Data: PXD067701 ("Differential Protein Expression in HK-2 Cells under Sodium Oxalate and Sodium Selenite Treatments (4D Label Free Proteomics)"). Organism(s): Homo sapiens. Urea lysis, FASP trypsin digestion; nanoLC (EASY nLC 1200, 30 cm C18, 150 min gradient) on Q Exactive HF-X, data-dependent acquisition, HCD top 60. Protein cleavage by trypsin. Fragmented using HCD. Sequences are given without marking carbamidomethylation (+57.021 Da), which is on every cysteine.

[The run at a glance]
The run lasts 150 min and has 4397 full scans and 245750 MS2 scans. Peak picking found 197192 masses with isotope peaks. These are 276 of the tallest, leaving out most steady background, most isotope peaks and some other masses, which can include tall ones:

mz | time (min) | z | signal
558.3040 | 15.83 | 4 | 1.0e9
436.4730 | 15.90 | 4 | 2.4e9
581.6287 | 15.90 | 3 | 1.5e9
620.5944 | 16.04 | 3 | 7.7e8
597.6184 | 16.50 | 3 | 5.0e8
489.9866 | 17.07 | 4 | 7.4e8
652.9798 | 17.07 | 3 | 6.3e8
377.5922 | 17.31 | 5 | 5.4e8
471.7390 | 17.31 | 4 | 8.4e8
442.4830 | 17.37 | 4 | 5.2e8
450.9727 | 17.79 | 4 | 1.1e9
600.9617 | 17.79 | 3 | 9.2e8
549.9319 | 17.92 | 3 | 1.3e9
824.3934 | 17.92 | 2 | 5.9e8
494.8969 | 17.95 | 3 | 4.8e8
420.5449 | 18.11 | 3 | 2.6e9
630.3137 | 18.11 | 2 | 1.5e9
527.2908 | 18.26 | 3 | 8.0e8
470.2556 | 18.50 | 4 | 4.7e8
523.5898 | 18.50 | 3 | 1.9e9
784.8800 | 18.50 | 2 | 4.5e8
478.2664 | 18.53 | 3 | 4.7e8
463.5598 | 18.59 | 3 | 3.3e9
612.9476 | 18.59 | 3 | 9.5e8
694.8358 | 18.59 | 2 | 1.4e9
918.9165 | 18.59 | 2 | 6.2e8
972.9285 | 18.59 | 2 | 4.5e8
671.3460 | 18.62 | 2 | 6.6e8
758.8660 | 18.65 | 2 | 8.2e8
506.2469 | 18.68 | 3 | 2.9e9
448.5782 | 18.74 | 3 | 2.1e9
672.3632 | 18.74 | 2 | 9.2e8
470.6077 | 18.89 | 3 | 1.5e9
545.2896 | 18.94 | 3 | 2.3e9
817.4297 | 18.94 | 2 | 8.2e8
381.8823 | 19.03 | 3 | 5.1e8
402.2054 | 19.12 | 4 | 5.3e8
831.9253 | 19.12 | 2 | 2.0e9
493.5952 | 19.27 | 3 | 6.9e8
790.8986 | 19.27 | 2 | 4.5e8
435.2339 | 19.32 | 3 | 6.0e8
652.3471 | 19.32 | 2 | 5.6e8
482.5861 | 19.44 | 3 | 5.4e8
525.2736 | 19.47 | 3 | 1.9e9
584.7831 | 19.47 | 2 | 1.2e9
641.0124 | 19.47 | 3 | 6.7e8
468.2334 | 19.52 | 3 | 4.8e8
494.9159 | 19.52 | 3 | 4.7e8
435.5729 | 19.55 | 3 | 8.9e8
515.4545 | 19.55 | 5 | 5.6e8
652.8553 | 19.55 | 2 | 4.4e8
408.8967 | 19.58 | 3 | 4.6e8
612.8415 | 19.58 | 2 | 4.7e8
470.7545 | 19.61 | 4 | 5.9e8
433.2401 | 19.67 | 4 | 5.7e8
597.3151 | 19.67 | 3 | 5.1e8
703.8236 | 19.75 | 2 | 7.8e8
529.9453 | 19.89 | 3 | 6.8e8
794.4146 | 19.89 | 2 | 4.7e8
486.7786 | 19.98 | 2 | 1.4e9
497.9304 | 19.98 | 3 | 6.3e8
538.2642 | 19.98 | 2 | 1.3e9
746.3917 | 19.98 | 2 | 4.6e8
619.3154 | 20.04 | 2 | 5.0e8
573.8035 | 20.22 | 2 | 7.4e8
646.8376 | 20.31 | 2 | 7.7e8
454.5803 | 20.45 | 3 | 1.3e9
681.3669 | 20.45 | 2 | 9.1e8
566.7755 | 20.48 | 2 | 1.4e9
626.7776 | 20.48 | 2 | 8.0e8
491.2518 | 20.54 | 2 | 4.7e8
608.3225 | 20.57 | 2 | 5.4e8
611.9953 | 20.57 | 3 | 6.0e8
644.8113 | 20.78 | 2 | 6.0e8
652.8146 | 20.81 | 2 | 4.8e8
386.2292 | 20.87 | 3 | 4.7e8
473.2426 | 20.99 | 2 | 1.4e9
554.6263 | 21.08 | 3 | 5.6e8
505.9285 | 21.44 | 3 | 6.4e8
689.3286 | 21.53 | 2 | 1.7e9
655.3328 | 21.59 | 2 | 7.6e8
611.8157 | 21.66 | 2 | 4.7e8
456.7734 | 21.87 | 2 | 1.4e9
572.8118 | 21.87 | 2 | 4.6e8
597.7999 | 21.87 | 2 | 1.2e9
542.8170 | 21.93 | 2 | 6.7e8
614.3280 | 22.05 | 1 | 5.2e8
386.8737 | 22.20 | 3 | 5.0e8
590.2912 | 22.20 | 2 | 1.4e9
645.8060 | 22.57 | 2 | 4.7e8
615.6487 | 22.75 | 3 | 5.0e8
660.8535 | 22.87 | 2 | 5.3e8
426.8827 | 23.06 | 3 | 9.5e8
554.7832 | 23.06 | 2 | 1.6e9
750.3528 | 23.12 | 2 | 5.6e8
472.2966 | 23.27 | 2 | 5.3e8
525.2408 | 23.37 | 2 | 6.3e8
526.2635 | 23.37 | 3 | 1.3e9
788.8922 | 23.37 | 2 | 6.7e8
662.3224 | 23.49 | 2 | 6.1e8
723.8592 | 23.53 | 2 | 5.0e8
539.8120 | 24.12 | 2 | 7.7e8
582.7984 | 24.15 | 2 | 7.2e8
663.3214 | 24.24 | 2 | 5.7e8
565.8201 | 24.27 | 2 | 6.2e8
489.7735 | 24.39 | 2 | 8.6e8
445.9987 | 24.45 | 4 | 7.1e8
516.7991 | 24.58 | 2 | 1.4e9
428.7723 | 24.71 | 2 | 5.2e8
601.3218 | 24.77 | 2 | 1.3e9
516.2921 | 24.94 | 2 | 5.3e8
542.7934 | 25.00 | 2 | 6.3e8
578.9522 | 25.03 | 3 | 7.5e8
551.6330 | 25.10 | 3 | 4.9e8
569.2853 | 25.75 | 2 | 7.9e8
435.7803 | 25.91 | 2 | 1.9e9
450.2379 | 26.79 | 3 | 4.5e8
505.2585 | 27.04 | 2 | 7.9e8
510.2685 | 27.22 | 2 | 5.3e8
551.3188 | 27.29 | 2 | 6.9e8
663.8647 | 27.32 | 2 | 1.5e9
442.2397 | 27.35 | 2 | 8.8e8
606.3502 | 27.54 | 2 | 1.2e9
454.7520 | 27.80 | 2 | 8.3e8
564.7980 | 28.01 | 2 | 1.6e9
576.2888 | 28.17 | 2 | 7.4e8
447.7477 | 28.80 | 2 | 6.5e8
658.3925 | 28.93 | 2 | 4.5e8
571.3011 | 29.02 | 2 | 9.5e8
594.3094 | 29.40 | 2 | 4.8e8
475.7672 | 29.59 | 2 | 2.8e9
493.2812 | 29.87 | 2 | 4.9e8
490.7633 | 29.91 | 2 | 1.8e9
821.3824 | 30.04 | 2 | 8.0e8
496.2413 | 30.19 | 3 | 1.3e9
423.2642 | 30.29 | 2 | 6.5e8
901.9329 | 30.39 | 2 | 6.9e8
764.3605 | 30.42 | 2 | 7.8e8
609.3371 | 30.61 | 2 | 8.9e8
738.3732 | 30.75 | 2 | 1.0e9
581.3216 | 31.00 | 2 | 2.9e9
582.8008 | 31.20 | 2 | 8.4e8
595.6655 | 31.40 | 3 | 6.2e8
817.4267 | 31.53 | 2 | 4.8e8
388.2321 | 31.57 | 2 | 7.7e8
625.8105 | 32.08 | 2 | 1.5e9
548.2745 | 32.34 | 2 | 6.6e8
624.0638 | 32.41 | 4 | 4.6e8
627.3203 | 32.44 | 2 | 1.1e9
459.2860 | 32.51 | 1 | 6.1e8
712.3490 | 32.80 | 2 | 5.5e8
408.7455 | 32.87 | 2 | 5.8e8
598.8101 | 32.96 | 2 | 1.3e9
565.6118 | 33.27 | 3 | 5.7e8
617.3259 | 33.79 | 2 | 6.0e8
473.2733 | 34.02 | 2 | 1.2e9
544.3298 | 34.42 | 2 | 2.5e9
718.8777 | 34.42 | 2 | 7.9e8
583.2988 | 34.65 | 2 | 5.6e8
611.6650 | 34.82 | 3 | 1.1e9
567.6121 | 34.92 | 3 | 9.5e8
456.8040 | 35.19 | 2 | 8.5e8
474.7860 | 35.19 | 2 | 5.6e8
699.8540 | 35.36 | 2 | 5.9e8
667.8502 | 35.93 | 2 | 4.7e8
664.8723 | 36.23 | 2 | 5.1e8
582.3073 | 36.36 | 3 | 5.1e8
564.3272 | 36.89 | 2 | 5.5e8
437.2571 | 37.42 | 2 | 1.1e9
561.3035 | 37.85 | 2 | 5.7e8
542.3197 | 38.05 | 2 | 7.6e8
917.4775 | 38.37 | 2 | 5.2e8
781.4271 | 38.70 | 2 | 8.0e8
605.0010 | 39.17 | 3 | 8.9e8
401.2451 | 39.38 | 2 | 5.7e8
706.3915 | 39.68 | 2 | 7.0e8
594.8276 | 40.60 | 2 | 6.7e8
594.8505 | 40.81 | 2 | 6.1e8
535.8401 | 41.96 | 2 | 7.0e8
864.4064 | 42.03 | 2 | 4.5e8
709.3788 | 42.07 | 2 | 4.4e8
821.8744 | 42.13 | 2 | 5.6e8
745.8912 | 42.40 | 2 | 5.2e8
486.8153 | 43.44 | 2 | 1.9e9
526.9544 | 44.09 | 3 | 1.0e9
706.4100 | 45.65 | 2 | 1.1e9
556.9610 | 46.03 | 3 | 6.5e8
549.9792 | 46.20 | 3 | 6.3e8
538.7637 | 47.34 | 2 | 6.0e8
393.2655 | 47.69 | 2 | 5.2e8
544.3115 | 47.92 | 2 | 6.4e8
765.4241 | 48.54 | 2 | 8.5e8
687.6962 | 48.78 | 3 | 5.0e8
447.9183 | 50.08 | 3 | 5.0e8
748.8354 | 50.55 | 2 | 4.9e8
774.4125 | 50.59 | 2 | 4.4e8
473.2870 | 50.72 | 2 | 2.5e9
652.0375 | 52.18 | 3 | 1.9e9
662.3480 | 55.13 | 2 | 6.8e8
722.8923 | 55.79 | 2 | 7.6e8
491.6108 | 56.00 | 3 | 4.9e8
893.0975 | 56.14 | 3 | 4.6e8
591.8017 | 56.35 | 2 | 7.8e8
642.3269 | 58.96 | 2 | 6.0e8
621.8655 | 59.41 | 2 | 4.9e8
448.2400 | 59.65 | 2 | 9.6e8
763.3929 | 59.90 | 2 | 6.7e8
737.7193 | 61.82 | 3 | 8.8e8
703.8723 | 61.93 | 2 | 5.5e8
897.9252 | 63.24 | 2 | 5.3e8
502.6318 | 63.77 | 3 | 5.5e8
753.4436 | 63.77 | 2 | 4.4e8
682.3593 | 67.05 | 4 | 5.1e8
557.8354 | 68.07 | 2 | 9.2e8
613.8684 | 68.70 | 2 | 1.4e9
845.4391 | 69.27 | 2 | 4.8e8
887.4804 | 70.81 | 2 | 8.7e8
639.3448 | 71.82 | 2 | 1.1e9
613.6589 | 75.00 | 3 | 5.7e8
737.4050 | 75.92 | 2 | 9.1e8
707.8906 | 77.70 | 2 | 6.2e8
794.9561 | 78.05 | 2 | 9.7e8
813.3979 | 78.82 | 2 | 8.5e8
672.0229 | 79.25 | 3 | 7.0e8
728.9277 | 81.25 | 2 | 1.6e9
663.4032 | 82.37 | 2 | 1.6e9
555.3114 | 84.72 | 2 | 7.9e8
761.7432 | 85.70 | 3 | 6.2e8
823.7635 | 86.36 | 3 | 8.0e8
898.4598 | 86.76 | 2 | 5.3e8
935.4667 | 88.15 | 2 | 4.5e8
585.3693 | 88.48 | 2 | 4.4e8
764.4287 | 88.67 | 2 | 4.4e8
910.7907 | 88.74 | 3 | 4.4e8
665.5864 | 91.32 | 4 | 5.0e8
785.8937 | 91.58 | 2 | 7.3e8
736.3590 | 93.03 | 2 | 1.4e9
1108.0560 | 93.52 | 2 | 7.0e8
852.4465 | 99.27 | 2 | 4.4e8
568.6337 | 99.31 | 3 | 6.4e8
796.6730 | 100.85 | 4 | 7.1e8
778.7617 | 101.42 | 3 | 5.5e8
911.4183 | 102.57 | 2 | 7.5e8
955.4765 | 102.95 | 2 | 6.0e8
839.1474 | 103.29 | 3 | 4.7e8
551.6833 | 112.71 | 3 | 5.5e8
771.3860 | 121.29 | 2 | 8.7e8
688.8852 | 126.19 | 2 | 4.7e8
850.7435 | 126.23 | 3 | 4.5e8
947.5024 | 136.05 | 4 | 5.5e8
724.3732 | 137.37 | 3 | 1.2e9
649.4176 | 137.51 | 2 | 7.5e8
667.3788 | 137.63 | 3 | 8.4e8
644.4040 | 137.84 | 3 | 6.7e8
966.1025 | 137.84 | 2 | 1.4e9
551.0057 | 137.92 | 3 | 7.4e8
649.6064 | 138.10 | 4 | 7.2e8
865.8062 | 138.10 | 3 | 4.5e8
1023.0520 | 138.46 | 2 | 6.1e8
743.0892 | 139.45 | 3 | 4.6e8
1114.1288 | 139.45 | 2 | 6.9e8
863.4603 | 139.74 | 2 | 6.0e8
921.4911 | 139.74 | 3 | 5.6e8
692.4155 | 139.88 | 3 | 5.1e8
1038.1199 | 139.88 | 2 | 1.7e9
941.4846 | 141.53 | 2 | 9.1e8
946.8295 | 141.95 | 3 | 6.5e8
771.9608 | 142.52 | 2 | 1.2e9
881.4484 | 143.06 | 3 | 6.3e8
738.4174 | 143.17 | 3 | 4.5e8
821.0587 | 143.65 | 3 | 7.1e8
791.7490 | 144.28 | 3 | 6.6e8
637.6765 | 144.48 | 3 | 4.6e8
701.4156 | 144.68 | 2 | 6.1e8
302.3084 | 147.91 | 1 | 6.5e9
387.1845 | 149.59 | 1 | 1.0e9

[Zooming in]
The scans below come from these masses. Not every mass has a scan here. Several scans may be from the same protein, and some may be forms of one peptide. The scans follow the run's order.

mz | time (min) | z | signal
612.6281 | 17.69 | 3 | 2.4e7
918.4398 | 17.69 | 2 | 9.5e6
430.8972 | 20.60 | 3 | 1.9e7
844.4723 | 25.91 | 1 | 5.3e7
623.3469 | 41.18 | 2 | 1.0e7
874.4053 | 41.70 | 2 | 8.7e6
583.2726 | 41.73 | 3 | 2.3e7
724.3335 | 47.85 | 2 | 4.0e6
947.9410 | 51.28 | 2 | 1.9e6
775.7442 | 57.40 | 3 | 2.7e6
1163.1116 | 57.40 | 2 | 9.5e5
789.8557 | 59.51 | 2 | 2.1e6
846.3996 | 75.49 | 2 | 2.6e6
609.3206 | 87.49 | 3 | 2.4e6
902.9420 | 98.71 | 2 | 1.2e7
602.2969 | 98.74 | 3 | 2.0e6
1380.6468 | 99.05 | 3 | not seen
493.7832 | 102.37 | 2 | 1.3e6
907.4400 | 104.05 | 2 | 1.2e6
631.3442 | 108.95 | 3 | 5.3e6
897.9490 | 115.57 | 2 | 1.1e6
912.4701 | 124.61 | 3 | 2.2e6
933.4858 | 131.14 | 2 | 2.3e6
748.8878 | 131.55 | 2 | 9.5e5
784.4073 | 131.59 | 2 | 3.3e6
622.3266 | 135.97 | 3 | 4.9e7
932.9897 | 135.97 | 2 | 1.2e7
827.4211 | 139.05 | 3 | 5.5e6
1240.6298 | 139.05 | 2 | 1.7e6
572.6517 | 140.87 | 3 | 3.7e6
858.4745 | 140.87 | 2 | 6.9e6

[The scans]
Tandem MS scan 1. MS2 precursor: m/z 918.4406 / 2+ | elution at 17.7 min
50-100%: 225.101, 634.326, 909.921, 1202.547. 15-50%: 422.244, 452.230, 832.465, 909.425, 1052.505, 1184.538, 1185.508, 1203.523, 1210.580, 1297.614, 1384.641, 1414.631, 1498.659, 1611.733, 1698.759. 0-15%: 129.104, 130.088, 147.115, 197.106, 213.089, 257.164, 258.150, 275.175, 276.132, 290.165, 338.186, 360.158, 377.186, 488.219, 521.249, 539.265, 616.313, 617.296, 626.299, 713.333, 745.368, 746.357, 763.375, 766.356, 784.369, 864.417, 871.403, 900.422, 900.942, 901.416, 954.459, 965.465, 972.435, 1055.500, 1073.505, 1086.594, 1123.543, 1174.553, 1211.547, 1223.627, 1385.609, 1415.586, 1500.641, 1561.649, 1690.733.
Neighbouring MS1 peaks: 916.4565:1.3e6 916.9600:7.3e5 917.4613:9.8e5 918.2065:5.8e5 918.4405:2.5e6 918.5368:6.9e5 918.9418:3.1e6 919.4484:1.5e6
Proposed peptide: HSLNSSSASTTEPDFQK, 0.99
Protein: Leucine-rich PPR motif-containing protein, mitochondrial (LRPPRC, P42704)
Peak identities:
147.115 y1
275.175 y2
422.244 y3
634.326 y5
763.375 y6
864.417 y7
965.465 y8
1052.505 y9
1123.543 y10
1210.580 y11
1297.614 y12
1384.641 y13
225.101 b2
338.186 b3
452.230 b4
539.265 b5
626.299 b6
713.333 b7
784.369 b8
871.403 b9
972.435 b10
1073.505 b11
1202.547 b12
1414.631 b14
129.104 y1-H2O
130.088 y1-NH3
257.164 y2-H2O
258.150 y2-NH3
616.313 y5-H2O
617.296 y5-NH3
745.368 y6-H2O
746.357 y6-NH3
521.249 b5-H2O
766.356 b8-H2O
1055.500 b11-H2O
1184.538 b12-H2O
1185.508 b12-NH3
197.106 a2
1174.553 a12
909.425 parent-H2O²⁺
909.921 parent-NH3²⁺
213.089 internal PD
360.158 internal PDF
488.219 internal PDFQ

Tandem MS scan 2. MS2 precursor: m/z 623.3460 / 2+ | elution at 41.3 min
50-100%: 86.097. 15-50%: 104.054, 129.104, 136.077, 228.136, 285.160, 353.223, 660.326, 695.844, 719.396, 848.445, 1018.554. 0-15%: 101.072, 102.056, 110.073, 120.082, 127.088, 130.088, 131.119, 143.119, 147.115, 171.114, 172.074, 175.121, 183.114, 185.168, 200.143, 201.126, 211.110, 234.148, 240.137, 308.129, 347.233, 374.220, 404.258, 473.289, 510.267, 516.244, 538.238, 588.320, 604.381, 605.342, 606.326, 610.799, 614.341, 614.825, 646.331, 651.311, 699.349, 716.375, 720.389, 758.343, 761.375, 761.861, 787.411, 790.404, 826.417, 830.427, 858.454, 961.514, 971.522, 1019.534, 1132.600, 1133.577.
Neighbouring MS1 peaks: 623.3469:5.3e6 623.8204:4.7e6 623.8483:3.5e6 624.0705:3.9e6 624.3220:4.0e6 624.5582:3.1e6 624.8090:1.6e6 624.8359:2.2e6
Proposed peptide: LNGLEDSIGLSK, 0.99
Protein: Leucine-rich PPR motif-containing protein, mitochondrial (LRPPRC, P42704)
Peak identities:
147.115 y1
234.148 y2
347.233 y3
404.258 y4
604.381 y6
719.396 y7
848.445 y8
961.514 y9
1018.554 y10
1132.600 y11
228.136 b2
285.160 b3
129.104 y1-H2O
130.088 y1-NH3
830.427 y8-H2O
211.110 b2-NH3
510.267 b5-NH3
200.143 a2
614.341 parent-H2O²⁺
614.825 parent-NH3²⁺
143.119 internal GL-CO
171.114 internal GL
172.074 internal NG
183.114 internal SI-H2O
201.126 internal SI
86.097 imm(L/I)
102.056 imm(E)

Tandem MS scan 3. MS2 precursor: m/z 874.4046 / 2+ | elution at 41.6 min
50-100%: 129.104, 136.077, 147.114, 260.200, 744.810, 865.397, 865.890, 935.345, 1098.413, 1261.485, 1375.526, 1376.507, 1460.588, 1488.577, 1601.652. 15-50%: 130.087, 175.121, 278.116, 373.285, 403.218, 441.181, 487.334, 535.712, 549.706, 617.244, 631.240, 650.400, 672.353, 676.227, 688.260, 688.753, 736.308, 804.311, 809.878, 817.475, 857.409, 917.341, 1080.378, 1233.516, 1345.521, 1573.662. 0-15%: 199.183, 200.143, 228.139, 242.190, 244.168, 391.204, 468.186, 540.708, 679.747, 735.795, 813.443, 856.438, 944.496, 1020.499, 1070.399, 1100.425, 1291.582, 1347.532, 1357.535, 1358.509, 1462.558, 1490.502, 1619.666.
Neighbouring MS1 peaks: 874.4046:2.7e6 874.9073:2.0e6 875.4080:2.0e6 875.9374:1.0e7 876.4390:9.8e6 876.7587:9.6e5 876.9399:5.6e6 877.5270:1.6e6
Proposed peptide: ECDRDQMYYNLLK, 0.99
Protein: Leucine-rich PPR motif-containing protein, mitochondrial (LRPPRC, P42704)
Peak identities:
147.114 y1
260.200 y2
373.285 y3
487.334 y4
650.400 y5
813.443 y6
944.496 y7
672.353 y10²⁺
809.878 y12²⁺
676.227 b5
804.311 b6
935.345 b7
1098.413 b8
549.706 b8²⁺
1261.485 b9
631.240 b9²⁺
1375.526 b10
688.260 b10²⁺
1488.577 b11
744.810 b11²⁺
1601.652 b12
129.104 y1-H2O
130.087 y1-NH3
242.190 y2-H2O
917.341 b7-H2O
1080.378 b8-H2O
540.708 b8-H2O²⁺
1357.535 b10-H2O
1358.509 b10-NH3
679.747 b10-NH3²⁺
735.795 b11-H2O²⁺
1347.532 a10
865.397 parent-H2O²⁺
865.890 parent-NH3²⁺
200.143 internal NL-CO
228.139 internal NL
278.116 internal YN
391.204 internal YNL
441.181 internal YYN
136.077 imm(Y)

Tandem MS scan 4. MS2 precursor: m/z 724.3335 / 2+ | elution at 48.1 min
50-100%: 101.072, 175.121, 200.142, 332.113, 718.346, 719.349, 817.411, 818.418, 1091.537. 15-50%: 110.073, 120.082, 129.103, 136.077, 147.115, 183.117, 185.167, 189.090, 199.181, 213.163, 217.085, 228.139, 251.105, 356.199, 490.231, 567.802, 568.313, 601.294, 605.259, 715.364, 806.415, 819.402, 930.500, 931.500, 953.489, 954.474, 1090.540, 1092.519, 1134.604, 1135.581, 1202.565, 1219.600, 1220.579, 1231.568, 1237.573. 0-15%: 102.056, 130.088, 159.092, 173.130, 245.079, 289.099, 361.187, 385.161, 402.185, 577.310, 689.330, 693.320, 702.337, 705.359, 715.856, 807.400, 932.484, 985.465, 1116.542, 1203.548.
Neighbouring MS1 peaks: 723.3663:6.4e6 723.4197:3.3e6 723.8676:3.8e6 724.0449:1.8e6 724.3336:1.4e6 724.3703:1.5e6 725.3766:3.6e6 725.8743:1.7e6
Proposed peptide: SEDYFTQAMEVK, 0.99
Protein: Leucine-rich PPR motif-containing protein, mitochondrial (LRPPRC, P42704)
Peak identities:
147.115 y1
577.310 y5
705.359 y6
806.415 y7
953.489 y8
1116.542 y9
1231.568 y10
217.085 b2
332.113 b3
129.103 y1-H2O
130.088 y1-NH3
189.090 a2
101.072 imm(Q)
102.056 imm(E)
120.082 imm(F)
136.077 imm(Y)

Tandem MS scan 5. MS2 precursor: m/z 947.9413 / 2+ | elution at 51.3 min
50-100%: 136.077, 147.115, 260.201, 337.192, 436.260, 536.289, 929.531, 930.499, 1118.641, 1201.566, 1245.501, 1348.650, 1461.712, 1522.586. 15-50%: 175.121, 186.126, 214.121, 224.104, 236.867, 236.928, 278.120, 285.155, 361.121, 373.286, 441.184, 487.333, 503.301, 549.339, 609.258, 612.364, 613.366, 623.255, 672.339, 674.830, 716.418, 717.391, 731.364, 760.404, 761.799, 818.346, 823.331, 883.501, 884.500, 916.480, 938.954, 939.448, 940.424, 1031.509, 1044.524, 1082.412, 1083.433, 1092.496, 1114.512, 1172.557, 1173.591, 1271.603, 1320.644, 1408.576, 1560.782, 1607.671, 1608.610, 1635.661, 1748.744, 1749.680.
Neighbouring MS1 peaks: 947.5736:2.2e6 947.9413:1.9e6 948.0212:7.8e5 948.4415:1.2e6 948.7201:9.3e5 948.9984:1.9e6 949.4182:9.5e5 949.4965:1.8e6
Against scan 3, this peptide measures about 147.07 Da heavier. Shared peaks include scan 3's y1, y2, y3, y4 and y10²⁺. Moved by the same mass, divided by the ion's charge: scan 3's b7 to 1082.412 (b8 here), b8 to 1245.501 (b9 here), b8²⁺ to 623.255 (b9²⁺ here), b10 to 1522.586 (b11 here), b10²⁺ to 761.799 (b11²⁺ here).
Proposed peptide: FECDRDQMYYNLLK, 0.80
Protein: Leucine-rich PPR motif-containing protein, mitochondrial (LRPPRC, P42704), if the peptide is right
Peak identities:
147.115 y1
260.201 y2
373.286 y3
487.333 y4
672.339 y10²⁺
1082.412 b8
1245.501 b9
623.255 b9²⁺
1522.586 b11
761.799 b11²⁺
1635.661 b12
818.346 b12²⁺
1748.744 b13
1607.671 a12
441.184 internal YYN
136.077 imm(Y)

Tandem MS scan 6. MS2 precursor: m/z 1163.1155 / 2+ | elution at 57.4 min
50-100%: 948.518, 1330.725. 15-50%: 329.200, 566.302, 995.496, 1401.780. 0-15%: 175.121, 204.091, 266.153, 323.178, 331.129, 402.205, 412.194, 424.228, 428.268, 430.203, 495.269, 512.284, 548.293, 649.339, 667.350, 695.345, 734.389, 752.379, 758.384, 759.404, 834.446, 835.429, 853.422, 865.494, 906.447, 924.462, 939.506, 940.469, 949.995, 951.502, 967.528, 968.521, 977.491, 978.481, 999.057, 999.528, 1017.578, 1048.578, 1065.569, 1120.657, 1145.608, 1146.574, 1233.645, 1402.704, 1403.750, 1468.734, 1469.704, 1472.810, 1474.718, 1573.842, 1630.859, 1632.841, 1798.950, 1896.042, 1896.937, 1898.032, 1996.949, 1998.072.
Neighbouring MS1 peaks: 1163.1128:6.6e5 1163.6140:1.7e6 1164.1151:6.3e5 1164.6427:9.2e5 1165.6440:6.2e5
Proposed peptide: GDGVTPPAGTAAPAPPPLSQDVPGR, 0.99
Protein: Histone-lysine N-methyltransferase EHMT2 (EHMT2, Q96KQ7)
Peak identities:
175.121 y1
329.200 y3
428.268 y4
758.384 y7
968.521 y9
1065.569 y10
1233.645 y12
1330.725 y13
1401.780 y14
1472.810 y15
1573.842 y16
1630.859 y17
1798.950 y19
1896.042 y20
948.518 y20²⁺
1048.578 y22²⁺
430.203 b5
695.345 b8
752.379 b9
853.422 b10
924.462 b11
995.496 b12
951.502 y9-NH3
1145.608 y11-NH3
939.506 y20-H2O²⁺
412.194 b5-H2O
906.447 b11-H2O
977.491 b12-H2O
402.205 a5
667.350 a8
266.153 internal PPA
331.129 internal SQD

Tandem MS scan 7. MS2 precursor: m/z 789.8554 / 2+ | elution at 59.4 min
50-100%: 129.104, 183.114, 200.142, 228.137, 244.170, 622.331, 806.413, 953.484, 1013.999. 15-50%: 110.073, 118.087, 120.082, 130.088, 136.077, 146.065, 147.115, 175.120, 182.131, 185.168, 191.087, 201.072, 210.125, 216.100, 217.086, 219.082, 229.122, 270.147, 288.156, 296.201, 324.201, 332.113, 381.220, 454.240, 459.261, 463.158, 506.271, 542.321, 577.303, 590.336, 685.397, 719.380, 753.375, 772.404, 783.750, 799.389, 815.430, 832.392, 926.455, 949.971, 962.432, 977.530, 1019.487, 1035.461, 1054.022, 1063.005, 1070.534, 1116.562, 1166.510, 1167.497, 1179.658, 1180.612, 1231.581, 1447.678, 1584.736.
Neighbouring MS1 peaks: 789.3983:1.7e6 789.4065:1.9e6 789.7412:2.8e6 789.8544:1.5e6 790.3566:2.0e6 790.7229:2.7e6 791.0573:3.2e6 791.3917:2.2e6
Compared with scan 4, this peptide measures about 131.04 Da heavier. The peaks in common include scan 4's y1, y5, y7, y8, y9 and y10. Shifted by that mass: that scan's b3 to 463.158 (b4 here).
Proposed peptide: MSEDYFTQAMEVK, 0.99
Protein: Leucine-rich PPR motif-containing protein, mitochondrial (LRPPRC, P42704)
Peak identities:
147.115 y1
506.271 y4
577.303 y5
806.413 y7
953.484 y8
1116.562 y9
1231.581 y10
1447.678 y12
219.082 b2
463.158 b4
129.104 y1-H2O
130.088 y1-NH3
201.072 b2-H2O
191.087 a2
332.113 internal SED
120.082 imm(F)
136.077 imm(Y)

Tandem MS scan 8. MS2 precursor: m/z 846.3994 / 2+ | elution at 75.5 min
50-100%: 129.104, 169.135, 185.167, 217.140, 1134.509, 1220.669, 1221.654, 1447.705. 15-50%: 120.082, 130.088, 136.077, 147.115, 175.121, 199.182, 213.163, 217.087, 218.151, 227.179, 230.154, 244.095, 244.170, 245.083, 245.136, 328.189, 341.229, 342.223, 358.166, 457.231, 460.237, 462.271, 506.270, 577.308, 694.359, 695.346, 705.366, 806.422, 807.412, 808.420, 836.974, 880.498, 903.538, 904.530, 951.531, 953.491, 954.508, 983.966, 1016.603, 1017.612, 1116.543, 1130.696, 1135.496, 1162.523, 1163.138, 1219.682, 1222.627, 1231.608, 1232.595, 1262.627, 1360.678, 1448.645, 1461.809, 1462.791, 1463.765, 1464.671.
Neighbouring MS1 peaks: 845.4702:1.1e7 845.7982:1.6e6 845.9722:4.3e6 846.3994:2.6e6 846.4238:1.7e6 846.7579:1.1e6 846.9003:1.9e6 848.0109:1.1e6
Against scan 7, this peptide measures about 113.09 Da heavier. Shared peaks include that scan's y1, y4, y5, y7, y8 and y9.
Proposed peptide: LMSEDYFTQAMEVK, 0.99
Protein: Leucine-rich PPR motif-containing protein, mitochondrial (LRPPRC, P42704)
Peak identities:
147.115 y1
506.270 y4
577.308 y5
705.366 y6
806.422 y7
953.491 y8
1116.543 y9
245.136 b2
129.104 y1-H2O
130.088 y1-NH3
217.140 a2
120.082 imm(F)
136.077 imm(Y)

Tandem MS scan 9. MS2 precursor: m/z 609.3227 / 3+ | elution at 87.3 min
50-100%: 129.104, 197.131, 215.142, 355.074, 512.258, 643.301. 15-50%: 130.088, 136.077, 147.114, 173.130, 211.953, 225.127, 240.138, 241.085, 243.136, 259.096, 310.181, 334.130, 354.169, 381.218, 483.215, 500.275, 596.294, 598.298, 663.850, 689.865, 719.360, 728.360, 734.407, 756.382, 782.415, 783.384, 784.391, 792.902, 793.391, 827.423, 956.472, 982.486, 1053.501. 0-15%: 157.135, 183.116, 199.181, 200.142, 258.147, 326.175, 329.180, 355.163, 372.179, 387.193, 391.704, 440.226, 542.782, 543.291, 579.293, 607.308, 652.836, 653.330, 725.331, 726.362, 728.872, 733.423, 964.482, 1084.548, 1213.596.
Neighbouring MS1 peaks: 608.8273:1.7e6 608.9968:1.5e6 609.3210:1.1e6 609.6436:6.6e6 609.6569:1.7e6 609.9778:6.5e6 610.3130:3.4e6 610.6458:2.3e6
Proposed peptide: QVFFFGTHETAFLGPK, 0.45
Protein: Hepatoma-derived growth factor (HDGF, P51858), if the peptide is right
Peak identities:
147.114 y1
733.423 y7
500.275 y9²⁺
579.293 y11²⁺
652.836 y12²⁺
726.362 b6
827.423 b7
964.482 b8
129.104 y1-H2O
130.088 y1-NH3
982.486 y9-NH3
783.384 b14-NH3²⁺
200.142 a2

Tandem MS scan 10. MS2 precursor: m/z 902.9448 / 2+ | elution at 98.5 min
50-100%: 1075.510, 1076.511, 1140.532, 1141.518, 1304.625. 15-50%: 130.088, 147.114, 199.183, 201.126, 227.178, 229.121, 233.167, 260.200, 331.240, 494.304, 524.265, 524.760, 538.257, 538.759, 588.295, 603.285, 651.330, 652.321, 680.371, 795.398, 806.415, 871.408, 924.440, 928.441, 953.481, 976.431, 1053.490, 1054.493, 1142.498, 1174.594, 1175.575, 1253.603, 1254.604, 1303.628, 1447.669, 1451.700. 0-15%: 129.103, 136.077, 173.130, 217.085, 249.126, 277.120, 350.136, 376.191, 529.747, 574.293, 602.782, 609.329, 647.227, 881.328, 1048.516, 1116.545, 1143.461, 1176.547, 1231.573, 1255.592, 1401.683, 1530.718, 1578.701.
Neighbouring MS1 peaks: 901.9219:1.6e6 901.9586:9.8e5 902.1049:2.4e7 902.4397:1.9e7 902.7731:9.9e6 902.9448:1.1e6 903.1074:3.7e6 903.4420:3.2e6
Against scan 8, this peptide measures about 113.09 Da heavier. The peaks in common include scan 8's y1, y7, y8 and y9.
Proposed peptide: LLMSEDYFTQAMEVK, 0.90
Protein: Leucine-rich PPR motif-containing protein, mitochondrial (LRPPRC, P42704)
Peak identities:
147.114 y1
806.415 y7
953.481 y8
1116.545 y9
1231.573 y10
1447.669 y12
1578.701 y13
227.178 b2
574.293 b5
129.103 y1-H2O
130.088 y1-NH3
199.183 a2
136.077 imm(Y)

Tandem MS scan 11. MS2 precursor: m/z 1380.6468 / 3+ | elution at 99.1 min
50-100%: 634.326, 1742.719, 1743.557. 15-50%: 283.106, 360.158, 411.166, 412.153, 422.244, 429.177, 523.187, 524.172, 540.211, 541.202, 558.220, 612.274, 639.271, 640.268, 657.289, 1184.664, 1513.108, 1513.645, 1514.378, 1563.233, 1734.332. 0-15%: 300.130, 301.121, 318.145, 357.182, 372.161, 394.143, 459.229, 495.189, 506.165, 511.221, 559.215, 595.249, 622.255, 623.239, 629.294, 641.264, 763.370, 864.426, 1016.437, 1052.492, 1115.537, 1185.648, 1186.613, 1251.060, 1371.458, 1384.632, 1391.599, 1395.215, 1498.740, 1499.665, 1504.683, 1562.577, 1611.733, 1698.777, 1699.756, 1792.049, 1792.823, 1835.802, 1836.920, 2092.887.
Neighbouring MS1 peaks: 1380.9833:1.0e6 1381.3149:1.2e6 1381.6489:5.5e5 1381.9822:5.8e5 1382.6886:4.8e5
Relative to scan 1, the neutral mass is about 2304.05 Da heavier. Shared peaks include that scan's y3, y5, y6, y7, y9 and y13.
Proposed peptide: EGNQEVPFDVPELWYEDEKHSLNSSSASTTEPDFQK, 0.90
Protein: Leucine-rich PPR motif-containing protein, mitochondrial (LRPPRC, P42704)
Peak identities:
422.244 y3
634.326 y5
763.370 y6
864.426 y7
1052.492 y9
1384.632 y13
1698.777 y16
301.121 b3
429.177 b4
558.220 b5
657.289 b6
1016.437 b9
1504.683 y26-NH3²⁺
283.106 b3-H2O
411.166 b4-H2O
412.153 b4-NH3
540.211 b5-H2O
639.271 b6-H2O
640.268 b6-NH3
629.294 a6
300.130 internal GNQ
357.182 internal QEV
360.158 internal PFD
459.229 internal VPFD

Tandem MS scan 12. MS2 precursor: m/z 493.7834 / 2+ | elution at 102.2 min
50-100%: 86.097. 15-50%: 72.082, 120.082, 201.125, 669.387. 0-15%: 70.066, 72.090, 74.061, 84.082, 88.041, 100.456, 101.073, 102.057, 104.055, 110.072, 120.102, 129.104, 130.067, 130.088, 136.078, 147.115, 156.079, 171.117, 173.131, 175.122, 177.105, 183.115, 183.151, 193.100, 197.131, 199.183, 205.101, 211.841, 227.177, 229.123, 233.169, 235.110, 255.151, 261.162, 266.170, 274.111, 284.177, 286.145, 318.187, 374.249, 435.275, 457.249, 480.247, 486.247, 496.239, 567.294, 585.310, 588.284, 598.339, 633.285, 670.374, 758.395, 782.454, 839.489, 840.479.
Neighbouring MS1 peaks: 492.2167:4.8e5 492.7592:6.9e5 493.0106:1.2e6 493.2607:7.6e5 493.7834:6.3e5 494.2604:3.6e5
Proposed peptide: FGLAYLFR, 0.80
Protein: Leucine-rich PPR motif-containing protein, mitochondrial (LRPPRC, P42704), if the peptide is right
Peak identities:
175.122 y1
435.275 y3
598.339 y4
669.387 y5
782.454 y6
839.489 y7
205.101 b2
318.187 b3
177.105 a2
233.169 internal LF-CO
235.110 internal AY
261.162 internal LF
86.097 imm(L/I)
120.082 imm(F)
136.078 imm(Y)

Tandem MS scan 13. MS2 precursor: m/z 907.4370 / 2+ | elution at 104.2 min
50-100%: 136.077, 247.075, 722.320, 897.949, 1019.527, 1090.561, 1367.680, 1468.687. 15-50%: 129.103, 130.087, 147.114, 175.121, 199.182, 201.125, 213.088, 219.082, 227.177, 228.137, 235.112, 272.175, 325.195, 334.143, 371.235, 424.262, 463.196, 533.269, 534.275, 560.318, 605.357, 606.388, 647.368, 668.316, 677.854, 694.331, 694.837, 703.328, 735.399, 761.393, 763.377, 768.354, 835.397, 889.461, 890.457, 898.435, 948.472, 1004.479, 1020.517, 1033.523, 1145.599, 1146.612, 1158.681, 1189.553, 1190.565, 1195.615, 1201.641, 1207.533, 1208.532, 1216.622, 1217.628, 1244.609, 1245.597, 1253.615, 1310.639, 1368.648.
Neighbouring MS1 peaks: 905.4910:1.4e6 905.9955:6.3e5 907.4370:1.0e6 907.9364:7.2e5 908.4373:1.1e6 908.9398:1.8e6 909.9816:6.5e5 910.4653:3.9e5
Proposed peptide: DMVTGGYAALINLCCR, 0.99
Protein: Leucine-rich PPR motif-containing protein, mitochondrial (LRPPRC, P42704)
Peak identities:
175.121 y1
722.320 y5
835.397 y6
948.472 y7
1019.527 y8
1090.561 y9
1253.615 y10
1310.639 y11
1367.680 y12
1468.687 y13
247.075 b2
1189.553 b12-NH3
219.082 a2
898.435 parent-H2O²⁺
136.077 imm(Y)

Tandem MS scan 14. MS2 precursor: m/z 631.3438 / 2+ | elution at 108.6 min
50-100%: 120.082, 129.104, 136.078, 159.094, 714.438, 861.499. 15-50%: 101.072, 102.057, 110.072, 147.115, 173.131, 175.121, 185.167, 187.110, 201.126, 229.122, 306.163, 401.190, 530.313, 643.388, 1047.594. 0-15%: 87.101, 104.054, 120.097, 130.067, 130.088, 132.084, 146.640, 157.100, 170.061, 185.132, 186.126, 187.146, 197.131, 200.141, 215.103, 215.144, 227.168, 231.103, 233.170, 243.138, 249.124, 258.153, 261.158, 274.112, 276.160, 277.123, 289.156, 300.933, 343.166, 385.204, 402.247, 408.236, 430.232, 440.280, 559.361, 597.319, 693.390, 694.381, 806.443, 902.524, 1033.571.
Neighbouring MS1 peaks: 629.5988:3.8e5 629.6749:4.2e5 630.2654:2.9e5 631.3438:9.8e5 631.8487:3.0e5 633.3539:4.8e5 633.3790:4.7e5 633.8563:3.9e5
Proposed peptide: DVWFALQLNR, 0.90
Protein: Histone-lysine N-methyltransferase EHMT2 (EHMT2, Q96KQ7)
Peak identities:
175.121 y1
402.247 y3
530.313 y4
643.388 y5
714.438 y6
861.499 y7
1047.594 y8
215.103 b2
401.190 b3
187.110 a2
101.072 imm(Q)
120.082 imm(F)
159.094 imm(W)

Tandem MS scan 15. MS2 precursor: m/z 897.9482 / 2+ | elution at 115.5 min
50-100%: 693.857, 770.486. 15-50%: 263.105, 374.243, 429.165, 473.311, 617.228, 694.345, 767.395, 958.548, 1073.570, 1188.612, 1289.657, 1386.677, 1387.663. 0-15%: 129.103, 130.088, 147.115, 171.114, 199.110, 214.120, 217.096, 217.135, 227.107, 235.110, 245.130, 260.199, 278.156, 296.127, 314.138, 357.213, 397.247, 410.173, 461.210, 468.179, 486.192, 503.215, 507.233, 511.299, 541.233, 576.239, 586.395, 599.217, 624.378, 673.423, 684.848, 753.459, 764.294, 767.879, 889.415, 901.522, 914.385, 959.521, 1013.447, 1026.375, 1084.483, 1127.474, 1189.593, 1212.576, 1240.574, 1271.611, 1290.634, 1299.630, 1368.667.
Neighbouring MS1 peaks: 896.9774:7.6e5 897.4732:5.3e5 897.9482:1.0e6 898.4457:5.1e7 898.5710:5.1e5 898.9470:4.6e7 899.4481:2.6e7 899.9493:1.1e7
Proposed peptide: PELNEKEEAYNSLMK, 0.25
Protein: Leucine-rich PPR motif-containing protein, mitochondrial (LRPPRC, P42704), if the peptide is right
Peak identities:
147.115 y1
278.156 y2
1084.483 y9
1212.576 y10
227.107 b2
129.103 y1-H2O
130.088 y1-NH3
694.345 b6-NH3
199.110 a2
889.415 parent-NH3²⁺

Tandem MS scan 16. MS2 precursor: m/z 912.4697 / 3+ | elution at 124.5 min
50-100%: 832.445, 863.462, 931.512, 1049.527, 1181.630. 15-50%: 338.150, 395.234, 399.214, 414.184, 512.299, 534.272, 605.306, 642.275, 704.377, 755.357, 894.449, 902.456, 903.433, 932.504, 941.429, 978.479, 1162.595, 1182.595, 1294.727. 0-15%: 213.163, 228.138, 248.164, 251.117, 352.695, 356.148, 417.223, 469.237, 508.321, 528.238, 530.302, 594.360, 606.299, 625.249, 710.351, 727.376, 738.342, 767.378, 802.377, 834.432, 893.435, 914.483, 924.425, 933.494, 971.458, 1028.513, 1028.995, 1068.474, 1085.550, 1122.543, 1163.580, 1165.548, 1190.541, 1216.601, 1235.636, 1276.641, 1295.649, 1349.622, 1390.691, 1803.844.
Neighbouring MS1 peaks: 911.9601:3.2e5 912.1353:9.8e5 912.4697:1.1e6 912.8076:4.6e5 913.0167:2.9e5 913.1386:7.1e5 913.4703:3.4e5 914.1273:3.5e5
Proposed peptide: [+43.0058]-AHSPVAVQVPGMQNNIADPEELFTK, 0.35
Protein: Serine/threonine-protein kinase 26 (STK26, Q9P289), if the peptide is right
Peak identities:
248.164 y2
395.234 y3
508.321 y4
863.462 y7
978.479 y8
1049.527 y9
1162.595 y10
1276.641 y11
1390.691 y12
1803.844 y16
902.456 y16²⁺
606.299 b6
417.223 b8²⁺
932.504 b9
893.435 y16-H2O²⁺
914.483 b9-H2O
356.148 internal PEE
414.184 internal PGMQ
469.237 internal PEEL
642.275 internal PGMQNN

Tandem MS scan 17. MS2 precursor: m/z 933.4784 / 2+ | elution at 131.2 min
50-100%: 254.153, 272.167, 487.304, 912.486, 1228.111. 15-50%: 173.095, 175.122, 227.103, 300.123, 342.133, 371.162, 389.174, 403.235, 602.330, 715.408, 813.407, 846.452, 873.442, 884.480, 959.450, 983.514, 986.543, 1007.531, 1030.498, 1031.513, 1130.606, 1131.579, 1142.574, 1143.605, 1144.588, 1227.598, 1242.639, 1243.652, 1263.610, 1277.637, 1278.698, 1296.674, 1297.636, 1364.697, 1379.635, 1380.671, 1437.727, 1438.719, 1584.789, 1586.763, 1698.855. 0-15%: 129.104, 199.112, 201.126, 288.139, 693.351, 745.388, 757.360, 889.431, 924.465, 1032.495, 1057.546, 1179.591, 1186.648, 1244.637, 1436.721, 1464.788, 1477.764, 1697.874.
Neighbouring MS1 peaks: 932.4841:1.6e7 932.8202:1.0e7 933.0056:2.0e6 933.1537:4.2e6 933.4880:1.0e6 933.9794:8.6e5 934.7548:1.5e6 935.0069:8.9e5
Proposed peptide: DTTALSFFHMLN[+0.9840]GAALR, 0.99
Protein: Leucine-rich PPR motif-containing protein, mitochondrial (LRPPRC, P42704)
Peak identities:
175.122 y1
487.304 y5
602.330 y6
715.408 y7
846.452 y8
983.514 y9
1130.606 y10
1277.637 y11
1364.697 y12
1477.764 y13
389.174 b4
1379.635 b12
300.123 b3-H2O
371.162 b4-H2O
924.465 parent-H2O²⁺

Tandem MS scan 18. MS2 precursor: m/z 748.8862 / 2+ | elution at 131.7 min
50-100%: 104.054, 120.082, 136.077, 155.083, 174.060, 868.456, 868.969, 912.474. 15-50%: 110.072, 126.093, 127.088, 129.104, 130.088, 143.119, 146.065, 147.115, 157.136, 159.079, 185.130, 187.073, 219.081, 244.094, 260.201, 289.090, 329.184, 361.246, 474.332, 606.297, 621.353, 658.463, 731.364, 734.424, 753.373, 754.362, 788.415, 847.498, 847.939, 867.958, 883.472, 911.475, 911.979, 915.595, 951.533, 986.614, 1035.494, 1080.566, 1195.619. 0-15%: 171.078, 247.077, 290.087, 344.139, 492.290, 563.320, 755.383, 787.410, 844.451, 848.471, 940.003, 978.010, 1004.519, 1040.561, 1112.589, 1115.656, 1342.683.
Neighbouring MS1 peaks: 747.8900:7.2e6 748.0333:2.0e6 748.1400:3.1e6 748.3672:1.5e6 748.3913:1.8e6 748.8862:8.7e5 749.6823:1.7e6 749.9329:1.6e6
Proposed peptide: GPFDEFQIATMLK, 0.99
Protein: Serine/threonine-protein kinase 26 (STK26, Q9P289)
Peak identities:
147.115 y1
260.201 y2
492.290 y4
563.320 y5
951.533 y8
1080.566 y9
1195.619 y10
1342.683 y11
155.083 b2
129.104 y1-H2O
130.088 y1-NH3
127.088 a2
104.054 imm(M)
120.082 imm(F)

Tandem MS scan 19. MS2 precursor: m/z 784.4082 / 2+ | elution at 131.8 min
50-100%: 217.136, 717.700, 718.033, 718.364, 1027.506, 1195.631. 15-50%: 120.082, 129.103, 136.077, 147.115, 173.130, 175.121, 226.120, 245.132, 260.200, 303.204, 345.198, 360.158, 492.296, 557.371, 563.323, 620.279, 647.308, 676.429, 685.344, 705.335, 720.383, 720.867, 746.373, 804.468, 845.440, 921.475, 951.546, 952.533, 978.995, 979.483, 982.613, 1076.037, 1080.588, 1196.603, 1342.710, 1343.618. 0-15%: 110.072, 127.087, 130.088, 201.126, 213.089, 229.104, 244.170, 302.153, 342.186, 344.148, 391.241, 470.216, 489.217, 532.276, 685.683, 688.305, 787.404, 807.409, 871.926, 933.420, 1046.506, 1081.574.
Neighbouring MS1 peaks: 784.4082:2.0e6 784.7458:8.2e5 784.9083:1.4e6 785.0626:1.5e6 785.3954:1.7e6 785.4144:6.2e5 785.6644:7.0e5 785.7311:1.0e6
Compared with scan 18, the neutral mass is about 71.04 Da heavier. Recurring here: that scan's y1, y2, y4, y5, y8, y9, y10 and y11. Shifted by that mass: scan 18's b2 to 226.120 (b3 here).
Proposed peptide: AGPFDEFQIATMLK, 0.99
Protein: Serine/threonine-protein kinase 26 (STK26, Q9P289)
Peak identities:
147.115 y1
260.200 y2
391.241 y3
492.296 y4
563.323 y5
804.468 y7
951.546 y8
1080.588 y9
1195.631 y10
1342.710 y11
720.383 y12²⁺
226.120 b3
129.103 y1-H2O
130.088 y1-NH3
532.276 y9-NH3²⁺
470.216 b5-H2O
120.082 imm(F)

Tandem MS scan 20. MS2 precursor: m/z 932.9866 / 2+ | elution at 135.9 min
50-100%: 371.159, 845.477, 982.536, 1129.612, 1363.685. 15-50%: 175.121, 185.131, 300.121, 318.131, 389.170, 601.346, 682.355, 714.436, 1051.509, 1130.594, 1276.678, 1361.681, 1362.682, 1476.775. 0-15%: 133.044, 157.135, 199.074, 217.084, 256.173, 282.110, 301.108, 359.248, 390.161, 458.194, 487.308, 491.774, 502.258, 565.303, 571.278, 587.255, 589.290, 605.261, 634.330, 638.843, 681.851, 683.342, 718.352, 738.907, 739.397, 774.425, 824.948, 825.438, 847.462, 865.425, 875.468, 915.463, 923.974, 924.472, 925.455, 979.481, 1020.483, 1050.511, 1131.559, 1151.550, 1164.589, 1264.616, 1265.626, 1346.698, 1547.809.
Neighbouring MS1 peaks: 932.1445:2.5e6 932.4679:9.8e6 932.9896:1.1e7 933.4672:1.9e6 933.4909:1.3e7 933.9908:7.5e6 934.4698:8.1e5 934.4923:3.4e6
Relative to scan 17, the neutral mass is about 0.98 Da lighter. Recurring here: that scan's b4, y1 and y5. Moved by the same mass: that scan's y6 to 601.346, y7 to 714.436, y8 to 845.477, y9 to 982.536, y10 to 1129.612.
Proposed peptide: DTTALSFFHMLNGAALR, 0.99
Protein: Leucine-rich PPR motif-containing protein, mitochondrial (LRPPRC, P42704)
Peak identities:
175.121 y1
359.248 y3
487.308 y5
601.346 y6
714.436 y7
845.477 y8
982.536 y9
491.774 y9²⁺
1129.612 y10
565.303 y10²⁺
1276.678 y11
638.843 y11²⁺
1363.685 y12
682.355 y12²⁺
1476.775 y13
738.907 y13²⁺
1547.809 y14
774.425 y14²⁺
824.948 y15²⁺
875.468 y16²⁺
217.084 b2
318.131 b3
389.170 b4
502.258 b5
589.290 b6
1020.483 b9
1151.550 b10
1264.616 b11
1346.698 y12-NH3
199.074 b2-H2O
300.121 b3-H2O
371.159 b4-H2O
571.278 b6-H2O
718.352 b7-H2O
865.425 b8-H2O
923.974 parent-H2O²⁺
924.472 parent-NH3²⁺
157.135 internal AL-CO
185.131 internal AL
1265.626 b11 M+1

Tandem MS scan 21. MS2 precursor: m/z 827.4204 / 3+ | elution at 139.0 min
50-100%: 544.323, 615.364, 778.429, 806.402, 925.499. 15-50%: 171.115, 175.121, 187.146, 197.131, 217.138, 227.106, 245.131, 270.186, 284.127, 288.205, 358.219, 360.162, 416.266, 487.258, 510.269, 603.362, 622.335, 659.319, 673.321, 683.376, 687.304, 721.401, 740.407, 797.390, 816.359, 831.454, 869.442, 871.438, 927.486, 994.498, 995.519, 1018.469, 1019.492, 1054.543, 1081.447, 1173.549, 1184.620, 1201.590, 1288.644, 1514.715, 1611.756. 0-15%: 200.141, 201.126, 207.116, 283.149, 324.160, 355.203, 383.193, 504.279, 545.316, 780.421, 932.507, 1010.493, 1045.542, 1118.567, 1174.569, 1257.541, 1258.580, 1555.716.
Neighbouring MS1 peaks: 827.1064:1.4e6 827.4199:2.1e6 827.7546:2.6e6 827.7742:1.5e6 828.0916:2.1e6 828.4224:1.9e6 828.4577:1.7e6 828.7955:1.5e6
Proposed peptide: GEPVPFIEPPESFEFYAQQLR, 0.99
Protein: Leucine-rich PPR motif-containing protein, mitochondrial (LRPPRC, P42704)
Peak identities:
175.121 y1
288.205 y2
416.266 y3
544.323 y4
615.364 y5
778.429 y6
925.499 y7
1054.543 y8
1288.644 y10
806.402 y13²⁺
284.127 b3
383.193 b4
740.407 b7
869.442 b8
797.390 y13-H2O²⁺
1045.542 b10-H2O
355.203 a4
197.131 internal PV
217.138 internal PF-CO
227.106 internal EP
245.131 internal PF
324.160 internal EPP
358.219 internal PFI
487.258 internal PFIE
687.304 internal PPESFE

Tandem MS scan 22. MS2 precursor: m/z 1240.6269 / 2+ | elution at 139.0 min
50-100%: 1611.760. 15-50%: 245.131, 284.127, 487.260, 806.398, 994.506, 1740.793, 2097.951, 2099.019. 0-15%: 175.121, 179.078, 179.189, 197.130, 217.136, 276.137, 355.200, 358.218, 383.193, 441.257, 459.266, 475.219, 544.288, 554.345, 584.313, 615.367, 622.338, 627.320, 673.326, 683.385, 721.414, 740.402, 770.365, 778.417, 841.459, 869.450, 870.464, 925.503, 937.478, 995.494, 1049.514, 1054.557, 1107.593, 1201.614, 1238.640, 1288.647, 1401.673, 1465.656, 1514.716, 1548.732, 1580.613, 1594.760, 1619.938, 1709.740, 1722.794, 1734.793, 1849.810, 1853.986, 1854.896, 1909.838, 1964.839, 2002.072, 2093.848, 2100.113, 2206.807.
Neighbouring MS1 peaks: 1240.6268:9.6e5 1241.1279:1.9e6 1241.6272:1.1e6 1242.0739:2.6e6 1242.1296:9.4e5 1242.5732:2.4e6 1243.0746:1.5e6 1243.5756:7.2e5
Same neutral mass as scan 21, at another charge and at about the same time. Shared peaks include that scan's b8, y1, y5, y6, y7, y8, y10 and y13²⁺.
Proposed peptide: GEPVPFIEPPESFEFYAQQLR, 0.99
Protein: Leucine-rich PPR motif-containing protein, mitochondrial (LRPPRC, P42704)
Peak identities:
175.121 y1
615.367 y5
778.417 y6
925.503 y7
1054.557 y8
1201.614 y9
1288.647 y10
1514.716 y12
1611.760 y13
806.398 y13²⁺
1740.793 y14
1049.514 y17²⁺
284.127 b3
383.193 b4
627.320 b6
740.402 b7
869.450 b8
1594.760 y13-NH3
1722.794 y14-H2O
355.200 a4
197.130 internal PV
217.136 internal PF-CO
245.131 internal PF
358.218 internal PFI
487.260 internal PFIE
584.313 internal PFIEP
683.385 internal PVPFIE

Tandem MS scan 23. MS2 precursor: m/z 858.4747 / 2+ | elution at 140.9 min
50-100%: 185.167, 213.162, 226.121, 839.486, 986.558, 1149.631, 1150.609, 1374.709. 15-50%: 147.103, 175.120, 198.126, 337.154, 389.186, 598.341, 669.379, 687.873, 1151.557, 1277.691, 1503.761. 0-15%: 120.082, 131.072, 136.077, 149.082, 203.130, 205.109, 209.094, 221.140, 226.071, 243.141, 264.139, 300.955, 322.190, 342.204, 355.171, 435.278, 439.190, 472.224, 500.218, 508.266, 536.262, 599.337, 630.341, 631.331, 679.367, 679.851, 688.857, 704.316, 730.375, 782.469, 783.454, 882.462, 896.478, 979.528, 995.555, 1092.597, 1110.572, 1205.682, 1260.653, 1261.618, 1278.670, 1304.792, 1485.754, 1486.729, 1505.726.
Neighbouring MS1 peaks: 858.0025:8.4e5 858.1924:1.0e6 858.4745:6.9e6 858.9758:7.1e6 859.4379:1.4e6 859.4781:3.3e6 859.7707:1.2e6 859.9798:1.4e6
Proposed peptide: VIEPQYFGLAYLFR, 0.99
Protein: Leucine-rich PPR motif-containing protein, mitochondrial (LRPPRC, P42704)
Peak identities:
175.120 y1
322.190 y2
435.278 y3
598.341 y4
669.379 y5
782.469 y6
839.486 y7
986.558 y8
1149.631 y9
1277.691 y10
1374.709 y11
687.873 y11²⁺
1503.761 y12
213.162 b2
342.204 b3
730.375 b6
1260.653 y10-NH3
679.367 y11-NH3²⁺
1485.754 y12-H2O
1486.729 y12-NH3
185.167 a2
198.126 internal PQ-CO
226.121 internal PQ
389.186 internal PQY
120.082 imm(F)
136.077 imm(Y)

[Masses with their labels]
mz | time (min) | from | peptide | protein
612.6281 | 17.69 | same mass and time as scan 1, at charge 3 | HSLNSSSASTTEPDFQK | LRPPRC
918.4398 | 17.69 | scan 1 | HSLNSSSASTTEPDFQK | LRPPRC
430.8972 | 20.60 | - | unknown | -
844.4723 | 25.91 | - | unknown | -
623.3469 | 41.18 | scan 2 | LNGLEDSIGLSK | LRPPRC
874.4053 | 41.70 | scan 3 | ECDRDQMYYNLLK | LRPPRC
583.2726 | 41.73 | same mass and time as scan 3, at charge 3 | ECDRDQMYYNLLK | LRPPRC
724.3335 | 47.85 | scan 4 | SEDYFTQAMEVK | LRPPRC
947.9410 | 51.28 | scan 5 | FECDRDQMYYNLLK (uncertain) | LRPPRC, if the peptide is right
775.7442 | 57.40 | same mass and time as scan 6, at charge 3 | GDGVTPPAGTAAPAPPPLSQDVPGR | EHMT2
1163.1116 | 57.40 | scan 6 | GDGVTPPAGTAAPAPPPLSQDVPGR | EHMT2
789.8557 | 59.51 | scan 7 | MSEDYFTQAMEVK | LRPPRC
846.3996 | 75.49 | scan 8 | LMSEDYFTQAMEVK | LRPPRC
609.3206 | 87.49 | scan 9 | QVFFFGTHETAFLGPK (only a guess) | HDGF, if the peptide is right
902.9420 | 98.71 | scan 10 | LLMSEDYFTQAMEVK | LRPPRC
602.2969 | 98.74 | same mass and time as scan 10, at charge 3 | LLMSEDYFTQAMEVK | LRPPRC
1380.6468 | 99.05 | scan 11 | EGNQEVPFDVPELWYEDEKHSLNSSSASTTEPDFQK | LRPPRC
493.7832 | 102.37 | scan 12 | FGLAYLFR (uncertain) | LRPPRC, if the peptide is right
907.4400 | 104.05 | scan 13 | DMVTGGYAALINLCCR | LRPPRC
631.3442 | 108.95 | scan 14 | DVWFALQLNR | EHMT2
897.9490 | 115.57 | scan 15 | PELNEKEEAYNSLMK (only a guess) | LRPPRC, if the peptide is right
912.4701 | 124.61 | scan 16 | [+43.0058]-AHSPVAVQVPGMQNNIADPEELFTK (only a guess) | STK26, if the peptide is right
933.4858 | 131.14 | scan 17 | DTTALSFFHMLN[+0.9840]GAALR | LRPPRC
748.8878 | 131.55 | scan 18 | GPFDEFQIATMLK | STK26
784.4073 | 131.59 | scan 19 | AGPFDEFQIATMLK | STK26
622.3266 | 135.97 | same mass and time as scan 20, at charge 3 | DTTALSFFHMLNGAALR | LRPPRC
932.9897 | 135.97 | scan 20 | DTTALSFFHMLNGAALR | LRPPRC
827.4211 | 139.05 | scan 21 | GEPVPFIEPPESFEFYAQQLR | LRPPRC
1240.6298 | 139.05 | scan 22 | GEPVPFIEPPESFEFYAQQLR | LRPPRC
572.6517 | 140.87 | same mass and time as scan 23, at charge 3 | VIEPQYFGLAYLFR | LRPPRC
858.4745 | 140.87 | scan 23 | VIEPQYFGLAYLFR | LRPPRC

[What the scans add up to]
- Scans 1, 2, 3, 4, 7, 8, 10, 11, 13, 17, 20, 21, 22 and 23: 12 peptides of Leucine-rich PPR motif-containing protein, mitochondrial (LRPPRC, P42704). These scans cover residues 708-723, 783-799, 951-963, 1002-1037, 1076-1090, 1165-1176, 1210-1223 and 1367-1387 of its 1394 residues. Scans 5, 12 and 15 may belong here too.
- Scans 6 and 14: 2 peptides of Histone-lysine N-methyltransferase EHMT2 (EHMT2, Q96KQ7). These scans cover residues 551-575 and 896-905 of its 1210 residues.
- Scans 18 and 19: 2 peptides of Serine/threonine-protein kinase 26 (STK26, Q9P289). These scans cover residues 113-126 of its 416 residues. Scan 16 may belong here too.